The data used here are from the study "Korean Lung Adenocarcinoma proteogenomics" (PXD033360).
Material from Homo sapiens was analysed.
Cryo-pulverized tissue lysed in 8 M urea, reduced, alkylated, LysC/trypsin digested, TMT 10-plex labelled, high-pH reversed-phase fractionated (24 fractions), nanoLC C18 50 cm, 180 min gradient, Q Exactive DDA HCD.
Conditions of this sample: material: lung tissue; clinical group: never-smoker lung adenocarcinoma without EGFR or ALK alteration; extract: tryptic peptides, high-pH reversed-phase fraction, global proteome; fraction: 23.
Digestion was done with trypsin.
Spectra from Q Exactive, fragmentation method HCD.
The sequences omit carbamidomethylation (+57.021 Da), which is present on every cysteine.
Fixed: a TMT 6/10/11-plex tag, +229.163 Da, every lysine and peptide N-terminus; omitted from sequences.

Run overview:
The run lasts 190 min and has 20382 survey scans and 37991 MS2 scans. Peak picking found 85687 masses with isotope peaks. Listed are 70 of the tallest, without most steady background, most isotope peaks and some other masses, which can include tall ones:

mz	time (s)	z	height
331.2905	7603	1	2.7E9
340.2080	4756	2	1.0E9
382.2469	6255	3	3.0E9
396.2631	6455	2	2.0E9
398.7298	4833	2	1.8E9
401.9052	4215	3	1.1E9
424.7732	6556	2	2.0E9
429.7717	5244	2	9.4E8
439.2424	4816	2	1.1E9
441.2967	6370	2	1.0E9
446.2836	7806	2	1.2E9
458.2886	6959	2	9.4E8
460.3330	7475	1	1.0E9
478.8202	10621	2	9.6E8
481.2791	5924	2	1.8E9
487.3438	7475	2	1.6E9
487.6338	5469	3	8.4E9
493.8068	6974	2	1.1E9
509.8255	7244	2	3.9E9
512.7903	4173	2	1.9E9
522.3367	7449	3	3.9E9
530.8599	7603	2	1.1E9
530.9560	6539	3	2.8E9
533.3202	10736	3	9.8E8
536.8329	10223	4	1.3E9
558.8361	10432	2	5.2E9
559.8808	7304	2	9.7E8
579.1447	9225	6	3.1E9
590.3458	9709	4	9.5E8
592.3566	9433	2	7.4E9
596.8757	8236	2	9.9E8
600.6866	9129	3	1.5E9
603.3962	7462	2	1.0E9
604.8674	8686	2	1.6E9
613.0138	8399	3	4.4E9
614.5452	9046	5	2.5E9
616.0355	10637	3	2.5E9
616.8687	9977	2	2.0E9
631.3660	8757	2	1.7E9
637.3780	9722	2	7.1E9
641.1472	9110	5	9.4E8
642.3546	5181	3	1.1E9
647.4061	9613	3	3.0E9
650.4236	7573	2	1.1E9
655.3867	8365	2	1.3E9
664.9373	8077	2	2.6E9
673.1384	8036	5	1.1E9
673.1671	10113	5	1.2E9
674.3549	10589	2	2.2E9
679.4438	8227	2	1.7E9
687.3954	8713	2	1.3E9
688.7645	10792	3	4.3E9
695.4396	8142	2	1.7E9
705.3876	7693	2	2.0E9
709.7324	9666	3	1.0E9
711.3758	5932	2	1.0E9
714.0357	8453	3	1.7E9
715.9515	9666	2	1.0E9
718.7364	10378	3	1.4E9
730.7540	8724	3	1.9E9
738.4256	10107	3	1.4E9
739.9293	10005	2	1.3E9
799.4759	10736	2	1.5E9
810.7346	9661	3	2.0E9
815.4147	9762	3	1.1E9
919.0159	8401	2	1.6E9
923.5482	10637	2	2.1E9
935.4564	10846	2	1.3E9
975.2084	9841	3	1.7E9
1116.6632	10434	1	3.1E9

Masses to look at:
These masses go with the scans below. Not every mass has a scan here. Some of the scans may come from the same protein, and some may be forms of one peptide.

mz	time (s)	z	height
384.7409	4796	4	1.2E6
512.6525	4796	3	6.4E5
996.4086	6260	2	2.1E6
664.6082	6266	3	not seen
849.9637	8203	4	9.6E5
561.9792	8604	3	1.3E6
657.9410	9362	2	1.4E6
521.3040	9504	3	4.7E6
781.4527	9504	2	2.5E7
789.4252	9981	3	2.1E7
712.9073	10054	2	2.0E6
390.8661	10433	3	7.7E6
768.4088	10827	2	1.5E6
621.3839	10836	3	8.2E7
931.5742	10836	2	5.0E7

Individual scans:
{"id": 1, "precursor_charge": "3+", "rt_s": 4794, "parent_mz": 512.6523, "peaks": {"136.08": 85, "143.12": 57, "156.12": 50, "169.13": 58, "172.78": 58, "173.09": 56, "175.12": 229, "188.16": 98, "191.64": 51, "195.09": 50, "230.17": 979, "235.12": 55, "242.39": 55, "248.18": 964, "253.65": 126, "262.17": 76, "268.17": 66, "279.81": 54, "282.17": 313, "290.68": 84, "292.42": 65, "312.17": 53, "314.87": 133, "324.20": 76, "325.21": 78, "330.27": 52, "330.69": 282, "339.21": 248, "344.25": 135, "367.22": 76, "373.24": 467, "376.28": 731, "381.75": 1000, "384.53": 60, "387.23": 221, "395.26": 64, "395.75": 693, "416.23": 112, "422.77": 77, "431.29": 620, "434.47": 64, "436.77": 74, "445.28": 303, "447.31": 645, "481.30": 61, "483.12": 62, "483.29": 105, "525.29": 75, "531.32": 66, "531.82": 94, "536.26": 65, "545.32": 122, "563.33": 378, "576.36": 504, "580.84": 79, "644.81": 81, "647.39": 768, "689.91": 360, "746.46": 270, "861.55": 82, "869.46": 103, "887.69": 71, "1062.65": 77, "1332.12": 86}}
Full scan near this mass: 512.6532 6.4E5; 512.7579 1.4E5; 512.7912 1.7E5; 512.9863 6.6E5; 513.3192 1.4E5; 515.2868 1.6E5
Proposed peptides:
- RHGPLVAEAK, almost certain, 99%
From: Tenascin-X (TNXB, P22105)
Assigned peaks: 195.09 HG internal; 230.17 tag ion; 253.65 b2-NH3²⁺; 262.17 b2²⁺; 268.17 GPL internal; 282.17 b3-NH3²⁺; 290.68 b3²⁺; 324.20 y4²⁺; 330.69 b4-NH3²⁺; 339.21 b4²⁺; 376.28 y1; 387.23 b5-NH3²⁺; 395.75 b5²⁺; 436.77 b6-NH3²⁺; 445.28 b6²⁺; 447.31 y2; 545.32 b8²⁺; 563.33 b3-NH3; 576.36 y3; 580.84 b9²⁺; 647.39 y4; 746.46 y5

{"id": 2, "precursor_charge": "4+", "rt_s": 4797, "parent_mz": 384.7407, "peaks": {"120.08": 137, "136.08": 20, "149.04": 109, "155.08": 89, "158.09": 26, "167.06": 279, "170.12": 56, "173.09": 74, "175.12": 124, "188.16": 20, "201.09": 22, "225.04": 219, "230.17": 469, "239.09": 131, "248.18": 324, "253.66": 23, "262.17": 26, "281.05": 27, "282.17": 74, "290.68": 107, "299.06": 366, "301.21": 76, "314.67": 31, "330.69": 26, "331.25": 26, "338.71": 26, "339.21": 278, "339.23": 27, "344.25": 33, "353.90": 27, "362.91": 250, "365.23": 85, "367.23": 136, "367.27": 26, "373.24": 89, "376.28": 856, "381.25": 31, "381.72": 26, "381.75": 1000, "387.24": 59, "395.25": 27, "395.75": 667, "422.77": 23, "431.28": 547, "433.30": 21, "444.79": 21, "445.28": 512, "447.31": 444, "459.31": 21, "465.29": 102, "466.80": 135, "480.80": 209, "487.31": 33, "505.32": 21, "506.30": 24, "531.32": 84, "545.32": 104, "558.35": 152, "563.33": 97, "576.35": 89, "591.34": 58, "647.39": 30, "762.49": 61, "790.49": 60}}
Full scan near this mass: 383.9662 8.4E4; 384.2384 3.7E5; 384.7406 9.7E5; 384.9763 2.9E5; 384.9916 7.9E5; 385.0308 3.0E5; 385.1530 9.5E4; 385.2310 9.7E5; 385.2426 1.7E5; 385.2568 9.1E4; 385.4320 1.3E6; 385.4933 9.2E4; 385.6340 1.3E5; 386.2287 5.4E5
Same neutral mass as scan 1, at another charge and at about the same time. Shared peaks include that scan's b4²⁺, b5²⁺, b6²⁺, b8²⁺, y1, y2, y3 and y4.
Proposed peptides:
- RHGPLVAEAK, almost certain, 98%
From: Tenascin-X (TNXB, P22105)
Assigned peaks: 155.08 GP internal; 173.09 AE-CO internal; 201.09 AE internal; 230.17 tag ion; 253.66 b2-NH3²⁺; 262.17 b2²⁺; 282.17 b3-NH3²⁺; 290.68 b3²⁺; 330.69 b4-NH3²⁺; 339.21 b4²⁺; 376.28 y1; 381.25 PLVA internal; 387.24 b5-NH3²⁺; 395.75 b5²⁺; 445.28 b6²⁺; 447.31 y2; 480.80 b7²⁺; 505.32 b2-H2O; 506.30 b2-NH3; 545.32 b8²⁺; 558.35 y3-H2O; 563.33 b3-NH3; 576.35 y3; 647.39 y4; 762.49 a5; 790.49 b5

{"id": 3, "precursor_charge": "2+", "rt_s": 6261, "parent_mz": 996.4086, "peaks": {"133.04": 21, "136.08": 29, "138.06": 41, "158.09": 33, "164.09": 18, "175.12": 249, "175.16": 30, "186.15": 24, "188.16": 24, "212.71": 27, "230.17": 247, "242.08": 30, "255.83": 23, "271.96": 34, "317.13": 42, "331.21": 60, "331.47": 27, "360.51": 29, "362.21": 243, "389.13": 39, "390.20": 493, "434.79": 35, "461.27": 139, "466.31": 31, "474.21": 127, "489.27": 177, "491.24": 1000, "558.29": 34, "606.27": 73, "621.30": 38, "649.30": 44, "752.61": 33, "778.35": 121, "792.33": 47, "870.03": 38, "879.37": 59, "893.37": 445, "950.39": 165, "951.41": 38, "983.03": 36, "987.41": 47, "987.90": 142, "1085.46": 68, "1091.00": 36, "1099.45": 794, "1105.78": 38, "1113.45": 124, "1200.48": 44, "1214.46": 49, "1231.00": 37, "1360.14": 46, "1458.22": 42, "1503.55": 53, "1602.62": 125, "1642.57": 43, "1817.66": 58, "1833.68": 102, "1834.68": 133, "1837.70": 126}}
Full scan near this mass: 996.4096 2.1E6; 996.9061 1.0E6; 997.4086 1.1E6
Proposed peptides:
- CVCEDGYSGEDCGVR, almost certain, 99%
From: Tenascin-X (TNXB, P22105)
Assigned peaks: 133.04 immonium C(cam); 136.08 immonium Y; 158.09 y1-NH3; 175.12 y1; 230.17 tag ion; 317.13 CGV internal; 331.21 y3; 362.21 a1; 389.13 SGED internal; 390.20 b1; 461.27 a2; 474.21 y4-NH3; 489.27 b2; 491.24 y4; 606.27 y5; 621.30 a3; 649.30 b3; 778.35 b4; 792.33 y7; 879.37 y8; 893.37 b5; 950.39 b6; 987.41 precursor-H2O²⁺; 987.90 precursor-NH3²⁺; 1085.46 a7; 1099.45 y10; 1113.45 b7; 1200.48 b8; 1214.46 y11; 1503.55 y13; 1602.62 y14

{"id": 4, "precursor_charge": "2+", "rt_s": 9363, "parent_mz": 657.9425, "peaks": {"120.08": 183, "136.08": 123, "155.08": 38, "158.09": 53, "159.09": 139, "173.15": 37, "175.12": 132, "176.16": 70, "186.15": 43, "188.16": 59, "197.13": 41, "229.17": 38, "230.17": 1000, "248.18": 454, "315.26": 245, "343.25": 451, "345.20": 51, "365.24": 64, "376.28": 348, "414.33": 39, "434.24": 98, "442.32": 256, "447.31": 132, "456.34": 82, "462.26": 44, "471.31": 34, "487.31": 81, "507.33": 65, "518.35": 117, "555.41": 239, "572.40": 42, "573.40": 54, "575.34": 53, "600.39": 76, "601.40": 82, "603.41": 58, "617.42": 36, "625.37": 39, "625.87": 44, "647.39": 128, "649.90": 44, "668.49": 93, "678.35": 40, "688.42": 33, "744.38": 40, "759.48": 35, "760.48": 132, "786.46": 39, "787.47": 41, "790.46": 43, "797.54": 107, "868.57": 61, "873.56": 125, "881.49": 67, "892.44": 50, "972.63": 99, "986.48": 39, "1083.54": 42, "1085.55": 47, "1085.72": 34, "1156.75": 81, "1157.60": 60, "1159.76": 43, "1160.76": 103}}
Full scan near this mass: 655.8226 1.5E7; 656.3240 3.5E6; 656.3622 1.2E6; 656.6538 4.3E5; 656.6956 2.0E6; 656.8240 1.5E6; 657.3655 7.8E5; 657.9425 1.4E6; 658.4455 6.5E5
Proposed peptides:
- LVLIEAAK, almost certain, 99%
From: Catenin alpha-1 (CTNNA1, P35221) (or a close relative)
Assigned peaks: 230.17 tag ion; 315.26 a1; 343.25 b1; 376.28 y1; 414.33 a2; 442.32 b2; 447.31 y2; 518.35 y3; 555.41 b3; 647.39 y4; 668.49 b4; 760.48 y5; 797.54 b5; 868.57 b6; 873.56 y6; 972.63 y7

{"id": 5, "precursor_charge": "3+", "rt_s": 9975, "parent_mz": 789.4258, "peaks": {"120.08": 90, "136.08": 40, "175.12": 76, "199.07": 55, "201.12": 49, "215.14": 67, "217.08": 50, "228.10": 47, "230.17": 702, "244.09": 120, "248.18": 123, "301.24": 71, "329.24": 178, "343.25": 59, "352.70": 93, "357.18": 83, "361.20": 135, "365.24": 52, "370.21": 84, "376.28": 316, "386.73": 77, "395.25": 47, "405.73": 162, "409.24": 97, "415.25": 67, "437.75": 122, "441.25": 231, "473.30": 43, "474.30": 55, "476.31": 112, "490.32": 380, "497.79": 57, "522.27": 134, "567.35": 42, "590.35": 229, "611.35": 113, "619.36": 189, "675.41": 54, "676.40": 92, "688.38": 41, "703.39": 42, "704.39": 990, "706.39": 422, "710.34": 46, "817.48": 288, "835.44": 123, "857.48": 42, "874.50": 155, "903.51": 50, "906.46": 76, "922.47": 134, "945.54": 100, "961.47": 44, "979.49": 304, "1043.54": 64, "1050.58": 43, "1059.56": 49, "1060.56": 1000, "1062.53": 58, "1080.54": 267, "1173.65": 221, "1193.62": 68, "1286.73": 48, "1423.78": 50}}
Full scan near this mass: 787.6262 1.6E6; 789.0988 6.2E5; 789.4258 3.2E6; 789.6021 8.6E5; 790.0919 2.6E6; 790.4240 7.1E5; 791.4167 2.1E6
Proposed peptides:
- VFNNIGADLLTGSESENK, almost certain, 99%
From: SCY1-like protein 2 (SCYL2, Q6P3W7)
Assigned peaks: 120.08 immonium F; 199.07 SE-H2O internal; 215.14 LT internal; 217.08 SE internal; 230.17 tag ion; 244.09 EN internal; 301.24 a1; 329.24 b1; 357.18 IGAD internal; 376.28 y1; 473.30 y2-NH3; 476.31 b2; 490.32 y2; 590.35 b3; 619.36 y3; 676.40 a4; 688.38 y4-H2O; 704.39 b4; 706.39 y4; 817.48 b5; 835.44 y5; 857.48 b6-NH3; 874.50 b6; 922.47 y6; 945.54 b7; 961.47 y7-H2O; 979.49 y7; 1043.54 b8-NH3; 1060.56 b8; 1062.53 y8-H2O; 1080.54 y8; 1173.65 b9; 1193.62 y9; 1286.73 b10

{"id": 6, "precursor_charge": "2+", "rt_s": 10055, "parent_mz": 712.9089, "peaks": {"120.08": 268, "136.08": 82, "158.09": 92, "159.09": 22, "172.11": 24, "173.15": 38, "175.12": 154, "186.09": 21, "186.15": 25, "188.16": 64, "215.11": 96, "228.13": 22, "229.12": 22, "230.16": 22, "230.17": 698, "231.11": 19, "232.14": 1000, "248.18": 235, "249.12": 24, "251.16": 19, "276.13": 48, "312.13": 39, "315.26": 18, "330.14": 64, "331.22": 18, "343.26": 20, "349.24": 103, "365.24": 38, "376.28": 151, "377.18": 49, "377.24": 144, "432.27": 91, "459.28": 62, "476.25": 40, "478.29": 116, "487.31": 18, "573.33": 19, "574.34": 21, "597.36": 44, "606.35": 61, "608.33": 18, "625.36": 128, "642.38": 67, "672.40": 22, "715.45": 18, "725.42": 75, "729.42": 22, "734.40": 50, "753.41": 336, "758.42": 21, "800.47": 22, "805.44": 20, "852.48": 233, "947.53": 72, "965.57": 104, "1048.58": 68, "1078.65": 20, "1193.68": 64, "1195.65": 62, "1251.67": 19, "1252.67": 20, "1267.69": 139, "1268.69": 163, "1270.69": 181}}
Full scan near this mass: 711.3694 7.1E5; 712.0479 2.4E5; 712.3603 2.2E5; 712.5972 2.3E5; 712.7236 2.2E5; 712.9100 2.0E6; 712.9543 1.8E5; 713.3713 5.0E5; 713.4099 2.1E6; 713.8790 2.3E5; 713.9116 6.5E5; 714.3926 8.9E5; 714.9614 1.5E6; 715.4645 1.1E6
Proposed peptides:
- FTFQVIIDGR, almost certain, 99%
From: Interferon-induced, double-stranded RNA-activated protein kinase (EIF2AK2, P19525)
Assigned peaks: 120.08 immonium F; 158.09 y1-NH3; 175.12 y1; 215.11 y2-NH3; 228.13 QV internal; 229.12 ID internal; 230.17 tag ion; 231.11 TF-H2O internal; 232.14 y2; 249.12 TF internal; 276.13 FQ internal; 330.14 y3-NH3; 349.24 a1; 377.18 TFQ internal; 377.24 b1; 476.25 TFQV internal; 478.29 b2; 573.33 y5; 597.36 a3; 625.36 b3; 672.40 y6; 725.42 a4; 753.41 b4; 800.47 y7; 852.48 b5; 947.53 y8; 965.57 b6; 1048.58 y9; 1078.65 b7; 1193.68 b8

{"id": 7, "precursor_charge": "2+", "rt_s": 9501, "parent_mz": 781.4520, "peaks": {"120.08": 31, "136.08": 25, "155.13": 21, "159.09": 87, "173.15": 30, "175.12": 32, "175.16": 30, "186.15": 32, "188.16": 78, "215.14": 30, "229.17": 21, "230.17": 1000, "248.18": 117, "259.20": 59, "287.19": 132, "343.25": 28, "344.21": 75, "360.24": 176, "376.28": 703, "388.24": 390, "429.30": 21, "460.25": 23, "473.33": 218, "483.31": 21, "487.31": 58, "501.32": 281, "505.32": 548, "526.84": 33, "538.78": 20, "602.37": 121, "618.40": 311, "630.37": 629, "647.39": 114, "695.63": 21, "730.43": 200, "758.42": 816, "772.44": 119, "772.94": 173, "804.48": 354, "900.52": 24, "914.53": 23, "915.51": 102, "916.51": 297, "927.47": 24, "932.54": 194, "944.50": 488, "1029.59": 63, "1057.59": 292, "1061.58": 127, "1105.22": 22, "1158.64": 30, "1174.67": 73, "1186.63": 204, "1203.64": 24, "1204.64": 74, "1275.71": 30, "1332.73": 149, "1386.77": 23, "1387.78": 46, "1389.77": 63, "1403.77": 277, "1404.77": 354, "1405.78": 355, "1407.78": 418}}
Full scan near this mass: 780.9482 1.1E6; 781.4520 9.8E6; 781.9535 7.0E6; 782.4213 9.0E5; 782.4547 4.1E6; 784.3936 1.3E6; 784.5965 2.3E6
Proposed peptides:
- GTLEQWIEK, almost certain, 99%
From: Interferon-induced, double-stranded RNA-activated protein kinase (EIF2AK2, P19525)
Assigned peaks: 159.09 immonium W; 215.14 TL internal; 230.17 tag ion; 259.20 a1; 287.19 b1; 360.24 a2; 376.28 y1; 388.24 b2; 473.33 a3; 483.31 b3-H2O; 487.31 y2-H2O; 501.32 b3; 505.32 y2; 602.37 a4; 618.40 y3; 630.37 b4; 730.43 a5; 758.42 b5; 772.44 precursor-H2O²⁺; 772.94 precursor-NH3²⁺; 804.48 y4; 914.53 y5-H2O; 915.51 y5-NH3; 916.51 a6; 932.54 y5; 944.50 b6; 1029.59 a7; 1057.59 b7; 1061.58 y6; 1158.64 a8; 1174.67 y7; 1186.63 b8; 1275.71 y8

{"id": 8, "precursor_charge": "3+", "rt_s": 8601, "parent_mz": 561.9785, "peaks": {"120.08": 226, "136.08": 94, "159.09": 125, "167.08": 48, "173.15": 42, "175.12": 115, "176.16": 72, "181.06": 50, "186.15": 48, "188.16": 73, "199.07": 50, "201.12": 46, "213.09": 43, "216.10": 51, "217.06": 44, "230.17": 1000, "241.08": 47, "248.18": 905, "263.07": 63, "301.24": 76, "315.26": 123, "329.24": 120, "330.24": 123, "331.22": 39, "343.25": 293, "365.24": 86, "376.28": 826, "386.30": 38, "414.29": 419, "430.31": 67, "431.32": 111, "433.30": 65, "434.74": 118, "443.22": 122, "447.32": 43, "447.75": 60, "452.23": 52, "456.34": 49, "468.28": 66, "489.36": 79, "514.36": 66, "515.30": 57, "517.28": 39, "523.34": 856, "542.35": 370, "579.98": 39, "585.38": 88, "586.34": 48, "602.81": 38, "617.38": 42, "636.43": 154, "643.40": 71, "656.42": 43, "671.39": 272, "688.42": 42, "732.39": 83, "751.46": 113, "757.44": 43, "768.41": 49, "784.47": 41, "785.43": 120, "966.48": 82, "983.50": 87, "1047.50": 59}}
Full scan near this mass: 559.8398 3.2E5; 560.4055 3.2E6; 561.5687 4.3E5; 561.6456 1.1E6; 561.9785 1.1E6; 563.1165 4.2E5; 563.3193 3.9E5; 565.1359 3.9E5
Proposed peptides:
- LAQENM(ox)DLFK selected as M+1, almost certain, 99%
From: Catenin alpha-1 (CTNNA1, P35221)
Assigned peaks: 120.08 immonium F; 230.17 tag ion; 263.07 M(ox)D internal; 315.26 a1; 343.25 b1; 376.28 y1; 386.30 a2; 414.29 b2; 514.36 a3; 523.34 y2; 542.35 b3; 636.43 y3; 643.40 a4; 671.39 b4; 751.46 y4; 757.44 a5; 768.41 b5-NH3; 785.43 b5; 983.50 b7-CH4SO; 1047.50 b7

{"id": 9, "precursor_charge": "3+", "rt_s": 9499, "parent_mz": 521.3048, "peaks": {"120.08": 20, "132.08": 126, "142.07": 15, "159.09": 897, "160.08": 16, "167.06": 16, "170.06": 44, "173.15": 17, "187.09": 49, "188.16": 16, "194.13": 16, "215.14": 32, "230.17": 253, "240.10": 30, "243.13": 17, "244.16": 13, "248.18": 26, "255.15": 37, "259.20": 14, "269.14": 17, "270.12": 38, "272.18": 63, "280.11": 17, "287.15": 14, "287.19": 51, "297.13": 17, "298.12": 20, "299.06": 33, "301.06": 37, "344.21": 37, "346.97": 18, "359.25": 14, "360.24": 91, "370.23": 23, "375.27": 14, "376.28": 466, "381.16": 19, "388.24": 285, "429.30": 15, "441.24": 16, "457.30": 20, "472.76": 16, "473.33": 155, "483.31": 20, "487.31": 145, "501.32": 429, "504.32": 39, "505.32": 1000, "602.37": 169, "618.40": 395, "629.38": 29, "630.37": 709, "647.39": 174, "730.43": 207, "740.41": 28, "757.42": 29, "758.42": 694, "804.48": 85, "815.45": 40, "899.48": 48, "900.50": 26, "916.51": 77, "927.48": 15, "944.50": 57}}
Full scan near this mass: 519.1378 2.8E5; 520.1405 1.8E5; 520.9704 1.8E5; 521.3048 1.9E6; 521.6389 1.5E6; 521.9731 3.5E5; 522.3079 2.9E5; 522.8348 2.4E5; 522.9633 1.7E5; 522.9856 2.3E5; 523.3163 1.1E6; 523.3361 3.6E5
The same neutral mass as scan 7, in a different charge state and at about the same time. Recurring here: that scan's b3, b4, b5, b6, y1, y2, y3 and y4.
Proposed peptides:
- GTLEQWIEK, almost certain, 99%
From: Interferon-induced, double-stranded RNA-activated protein kinase (EIF2AK2, P19525)
Assigned peaks: 159.09 immonium W; 215.14 TL internal; 230.17 tag ion; 243.13 LE internal; 244.16 y2-H2O²⁺; 259.20 a1; 287.19 b1; 359.25 y1-NH3; 360.24 a2; 370.23 b2-H2O; 376.28 y1; 388.24 b2; 473.33 a3; 483.31 b3-H2O; 487.31 y2-H2O; 501.32 b3; 505.32 y2; 602.37 a4; 618.40 y3; 630.37 b4; 730.43 a5; 740.41 b5-H2O; 758.42 b5; 804.48 y4; 916.51 a6; 927.48 b6-NH3; 944.50 b6

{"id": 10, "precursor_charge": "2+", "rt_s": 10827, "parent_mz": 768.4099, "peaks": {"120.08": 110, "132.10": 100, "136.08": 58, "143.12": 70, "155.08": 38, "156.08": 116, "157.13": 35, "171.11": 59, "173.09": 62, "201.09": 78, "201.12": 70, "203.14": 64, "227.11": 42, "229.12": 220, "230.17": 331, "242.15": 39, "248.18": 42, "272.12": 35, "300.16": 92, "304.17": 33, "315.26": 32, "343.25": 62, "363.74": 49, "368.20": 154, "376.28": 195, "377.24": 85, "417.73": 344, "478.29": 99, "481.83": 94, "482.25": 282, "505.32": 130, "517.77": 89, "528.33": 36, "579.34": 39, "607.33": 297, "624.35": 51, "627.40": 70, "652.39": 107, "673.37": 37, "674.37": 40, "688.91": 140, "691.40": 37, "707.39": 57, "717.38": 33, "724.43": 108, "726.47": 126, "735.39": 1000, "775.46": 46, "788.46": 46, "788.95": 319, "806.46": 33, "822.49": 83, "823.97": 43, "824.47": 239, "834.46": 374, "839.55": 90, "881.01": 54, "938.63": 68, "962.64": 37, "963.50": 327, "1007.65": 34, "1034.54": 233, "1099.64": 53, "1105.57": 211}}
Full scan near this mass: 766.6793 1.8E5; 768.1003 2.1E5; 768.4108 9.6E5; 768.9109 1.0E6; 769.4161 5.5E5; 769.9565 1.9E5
Proposed peptides:
- FTEQVEAAVEAL, almost certain, 99%
From: Catenin alpha-1 (CTNNA1, P35221)
Assigned peaks: 120.08 immonium F; 132.10 y1; 203.14 y2; 230.17 tag ion; 242.15 AAV internal; 272.12 EAA internal; 300.16 VEA internal; 377.24 b1; 478.29 b2; 579.34 a3; 607.33 b3; 707.39 a4; 717.38 b4-H2O; 735.39 b4; 806.46 a5; 834.46 b5; 963.50 b6; 1034.54 b7; 1105.57 b8

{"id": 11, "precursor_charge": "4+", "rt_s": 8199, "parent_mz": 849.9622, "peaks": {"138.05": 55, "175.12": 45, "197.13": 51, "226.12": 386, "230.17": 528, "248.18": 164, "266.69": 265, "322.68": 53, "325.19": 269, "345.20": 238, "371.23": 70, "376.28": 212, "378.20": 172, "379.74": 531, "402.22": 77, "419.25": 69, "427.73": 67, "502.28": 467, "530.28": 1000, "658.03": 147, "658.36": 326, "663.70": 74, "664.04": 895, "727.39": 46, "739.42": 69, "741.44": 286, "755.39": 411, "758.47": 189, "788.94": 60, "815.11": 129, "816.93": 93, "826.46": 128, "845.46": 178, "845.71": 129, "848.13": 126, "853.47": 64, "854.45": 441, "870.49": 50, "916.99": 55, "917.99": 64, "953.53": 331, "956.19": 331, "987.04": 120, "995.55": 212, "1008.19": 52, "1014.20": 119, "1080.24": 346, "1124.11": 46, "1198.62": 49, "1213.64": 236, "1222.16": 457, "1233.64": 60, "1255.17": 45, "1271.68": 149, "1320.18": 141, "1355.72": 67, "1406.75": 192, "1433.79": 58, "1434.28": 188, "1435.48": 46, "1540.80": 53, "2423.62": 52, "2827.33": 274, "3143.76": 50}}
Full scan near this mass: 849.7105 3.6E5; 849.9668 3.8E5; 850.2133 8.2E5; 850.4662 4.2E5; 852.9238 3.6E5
Proposed peptides:
- DGQPQVVPVAADQREVTVYNLEPERK selected as M+1, almost certain, 99%
From: Tenascin-X (TNXB, P22105)
Assigned peaks: 197.13 VP internal; 226.12 QP internal; 230.17 tag ion; 266.69 y2²⁺; 325.19 PQV internal; 345.20 b1; 371.23 y4-NH3²⁺; 376.28 y1; 379.74 y4²⁺; 402.22 b2; 502.28 a3; 530.28 b3; 664.04 y14³⁺; 727.39 a5; 739.42 y10²⁺; 741.44 y4-NH3; 755.39 b5; 758.47 y4; 788.94 y11²⁺; 815.11 y19³⁺; 826.46 a6; 845.46 precursor-NH3⁴⁺; 845.71 precursor-NH3⁴⁺+i; 848.13 y20³⁺; 853.47 y12²⁺; 854.45 b6; 870.49 y5-NH3; 953.53 b7; 956.19 y23³⁺; 987.04 y14-NH3²⁺; 995.55 y14²⁺; 1124.11 y17²⁺; 1198.62 b20²⁺; 1213.64 y19-NH3²⁺; 1222.16 y19²⁺; 1255.17 b21²⁺; 1271.68 y20²⁺; 1406.75 b12; 1433.79 y23²⁺; 1434.28 y23²⁺+i

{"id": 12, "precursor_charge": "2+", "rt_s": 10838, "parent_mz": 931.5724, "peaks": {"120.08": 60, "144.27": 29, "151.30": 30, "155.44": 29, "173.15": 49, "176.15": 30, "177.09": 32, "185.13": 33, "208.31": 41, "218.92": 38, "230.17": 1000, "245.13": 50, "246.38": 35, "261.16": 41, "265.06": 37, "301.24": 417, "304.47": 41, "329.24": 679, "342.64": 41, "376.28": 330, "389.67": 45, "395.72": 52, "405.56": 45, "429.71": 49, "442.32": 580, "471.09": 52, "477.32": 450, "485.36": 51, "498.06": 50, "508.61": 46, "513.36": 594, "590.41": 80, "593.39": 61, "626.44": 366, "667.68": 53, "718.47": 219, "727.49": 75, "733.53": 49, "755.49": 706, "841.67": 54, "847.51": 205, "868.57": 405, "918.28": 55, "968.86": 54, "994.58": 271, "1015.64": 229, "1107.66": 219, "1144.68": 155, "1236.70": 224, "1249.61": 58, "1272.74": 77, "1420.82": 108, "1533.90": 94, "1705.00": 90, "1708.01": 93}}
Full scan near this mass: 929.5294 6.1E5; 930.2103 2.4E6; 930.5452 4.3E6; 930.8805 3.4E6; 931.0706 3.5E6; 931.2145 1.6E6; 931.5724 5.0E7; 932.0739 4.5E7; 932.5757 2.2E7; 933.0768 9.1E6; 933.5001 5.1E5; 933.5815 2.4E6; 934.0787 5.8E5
Proposed peptides:
- VLALELFEQITK, almost certain, 99%
From: Interferon-induced, double-stranded RNA-activated protein kinase (EIF2AK2, P19525)
Assigned peaks: 120.08 immonium F; 185.13 LA internal; 230.17 tag ion; 261.16 LF internal; 301.24 a1; 329.24 b1; 376.28 y1; 442.32 b2; 477.32 y2; 485.36 a3; 513.36 b3; 590.41 y3; 626.44 b4; 718.47 y4; 727.49 a5; 755.49 b5; 847.51 y5; 868.57 b6; 994.58 y6; 1015.64 b7; 1107.66 y7; 1144.68 b8; 1236.70 y8; 1272.74 b9; 1420.82 y10; 1533.90 y11

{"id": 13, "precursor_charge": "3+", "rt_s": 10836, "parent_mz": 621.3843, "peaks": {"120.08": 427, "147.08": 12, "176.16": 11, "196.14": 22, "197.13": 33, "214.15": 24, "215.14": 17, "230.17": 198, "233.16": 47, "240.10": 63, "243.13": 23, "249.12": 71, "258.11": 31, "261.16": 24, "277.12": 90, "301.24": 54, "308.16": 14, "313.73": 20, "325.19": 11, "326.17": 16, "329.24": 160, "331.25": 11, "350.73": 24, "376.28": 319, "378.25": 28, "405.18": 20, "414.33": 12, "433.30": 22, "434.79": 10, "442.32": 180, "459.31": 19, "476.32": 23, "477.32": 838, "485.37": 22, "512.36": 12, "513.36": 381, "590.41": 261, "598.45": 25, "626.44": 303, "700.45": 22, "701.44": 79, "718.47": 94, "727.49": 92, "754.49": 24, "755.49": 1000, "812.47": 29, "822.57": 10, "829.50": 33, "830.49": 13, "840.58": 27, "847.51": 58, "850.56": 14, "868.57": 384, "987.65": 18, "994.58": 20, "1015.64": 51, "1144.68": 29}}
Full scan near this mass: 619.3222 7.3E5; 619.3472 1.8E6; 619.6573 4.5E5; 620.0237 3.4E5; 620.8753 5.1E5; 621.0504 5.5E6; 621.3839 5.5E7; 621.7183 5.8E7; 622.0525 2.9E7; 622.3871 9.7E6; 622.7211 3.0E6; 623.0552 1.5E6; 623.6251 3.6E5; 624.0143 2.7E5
Same neutral mass as scan 12, in a different charge state and at about the same time. Shared peaks include scan 12's b7, b8, y1, y2, y3, y4, y5 and y6.
Proposed peptides:
- VLALELFEQITK, almost certain, 99%
From: Interferon-induced, double-stranded RNA-activated protein kinase (EIF2AK2, P19525)
Assigned peaks: 120.08 immonium F; 197.13 IT-H2O internal; 215.14 IT internal; 230.17 tag ion; 233.16 LF-CO internal; 240.10 EQ-H2O internal; 243.13 LE internal; 249.12 FE-CO internal; 258.11 EQ internal; 261.16 LF internal; 277.12 FE internal; 301.24 a1; 329.24 b1; 350.73 y4-H2O²⁺; 376.28 y1; 405.18 FEQ internal; 414.33 a2; 442.32 b2; 459.31 y2-H2O; 477.32 y2; 485.37 a3; 513.36 b3; 590.41 y3; 598.45 a4; 626.44 b4; 700.45 y4-H2O; 701.44 y4-NH3; 718.47 y4; 727.49 a5; 755.49 b5; 829.50 y5-H2O; 840.58 a6; 847.51 y5; 850.56 b6-H2O; 868.57 b6; 987.65 a7; 994.58 y6; 1015.64 b7; 1144.68 b8

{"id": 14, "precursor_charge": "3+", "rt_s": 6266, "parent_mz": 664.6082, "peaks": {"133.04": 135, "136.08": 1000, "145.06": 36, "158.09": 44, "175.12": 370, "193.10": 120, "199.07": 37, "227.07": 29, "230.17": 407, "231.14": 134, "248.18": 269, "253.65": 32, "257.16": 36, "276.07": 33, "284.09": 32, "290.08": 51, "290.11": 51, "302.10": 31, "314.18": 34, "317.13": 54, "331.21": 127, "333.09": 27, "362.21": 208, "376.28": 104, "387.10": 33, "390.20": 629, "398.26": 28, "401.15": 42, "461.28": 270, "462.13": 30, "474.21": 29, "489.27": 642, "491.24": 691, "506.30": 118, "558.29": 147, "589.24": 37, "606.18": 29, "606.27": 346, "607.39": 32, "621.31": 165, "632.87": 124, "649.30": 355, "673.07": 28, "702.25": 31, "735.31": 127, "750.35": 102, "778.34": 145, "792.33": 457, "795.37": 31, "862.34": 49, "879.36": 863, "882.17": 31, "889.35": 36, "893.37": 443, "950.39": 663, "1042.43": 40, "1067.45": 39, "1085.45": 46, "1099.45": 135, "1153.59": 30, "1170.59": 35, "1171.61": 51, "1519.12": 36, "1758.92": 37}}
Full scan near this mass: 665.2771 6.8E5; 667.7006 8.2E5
Same neutral mass as scan 3, in a different charge state and at about the same time. Shared peaks include scan 3's b6, y1, y3, y4, y5, y7, y8 and y10.
Proposed peptides:
- CVCEDGYSGEDCGVR, almost certain, 99%
From: Tenascin-X (TNXB, P22105)
Assigned peaks: 133.04 immonium C(cam); 136.08 immonium Y; 145.06 SG internal; 158.09 y1-NH3; 175.12 y1; 230.17 tag ion; 257.16 y2-NH3; 276.07 DC internal; 284.09 EDG-H2O internal; 290.08 CE internal; 302.10 EDG internal; 314.18 y3-NH3; 317.13 CGV internal; 331.21 y3; 333.09 DCG internal; 362.21 a1; 390.20 b1; 461.28 a2; 462.13 CEDG internal; 474.21 y4-NH3; 489.27 b2; 491.24 y4; 589.24 y5-NH3; 606.27 y5; 621.31 a3; 649.30 b3; 735.31 y6; 750.35 a4; 778.34 b4; 792.33 y7; 862.34 y8-NH3; 879.36 y8; 893.37 b5; 950.39 b6; 1042.43 y9; 1099.45 y10

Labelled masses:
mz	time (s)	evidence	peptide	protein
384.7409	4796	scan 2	RHGPLVAEAK	TNXB
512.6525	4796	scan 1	RHGPLVAEAK	TNXB
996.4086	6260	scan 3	CVCEDGYSGEDCGVR	TNXB
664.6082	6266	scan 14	CVCEDGYSGEDCGVR	TNXB
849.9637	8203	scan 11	DGQPQVVPVAADQREVTVYNLEPERK selected as M+1	TNXB
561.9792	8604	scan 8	LAQENM(ox)DLFK selected as M+1	CTNNA1
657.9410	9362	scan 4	LVLIEAAK	CTNNA1 (or a close relative)
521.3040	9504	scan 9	GTLEQWIEK	EIF2AK2
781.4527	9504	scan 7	GTLEQWIEK	EIF2AK2
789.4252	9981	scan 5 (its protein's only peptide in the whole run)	VFNNIGADLLTGSESENK	SCYL2 (rests on one peptide)
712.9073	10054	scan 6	FTFQVIIDGR	EIF2AK2
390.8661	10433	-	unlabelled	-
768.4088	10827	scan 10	FTEQVEAAVEAL	CTNNA1
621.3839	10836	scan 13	VLALELFEQITK	EIF2AK2
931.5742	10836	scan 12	VLALELFEQITK	EIF2AK2

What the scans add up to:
- Scans 1, 2, 3, 11 and 14: 3 peptides of Tenascin-X (TNXB, P22105). These scans cover residues 574-588, 1138-1147 and 1512-1537 of its 4244 residues.
- Scans 4, 8 and 10: 3 peptides of Catenin alpha-1 (CTNNA1, P35221). These scans cover residues 402-409, 479-488 and 587-598 of its 906 residues. 1 of the peptides could also come from a close relative.
- Scans 6, 7, 9, 12 and 13: 3 peptides of Interferon-induced, double-stranded RNA-activated protein kinase (EIF2AK2, P19525). These scans cover residues 41-50, 372-380 and 389-400 of its 551 residues.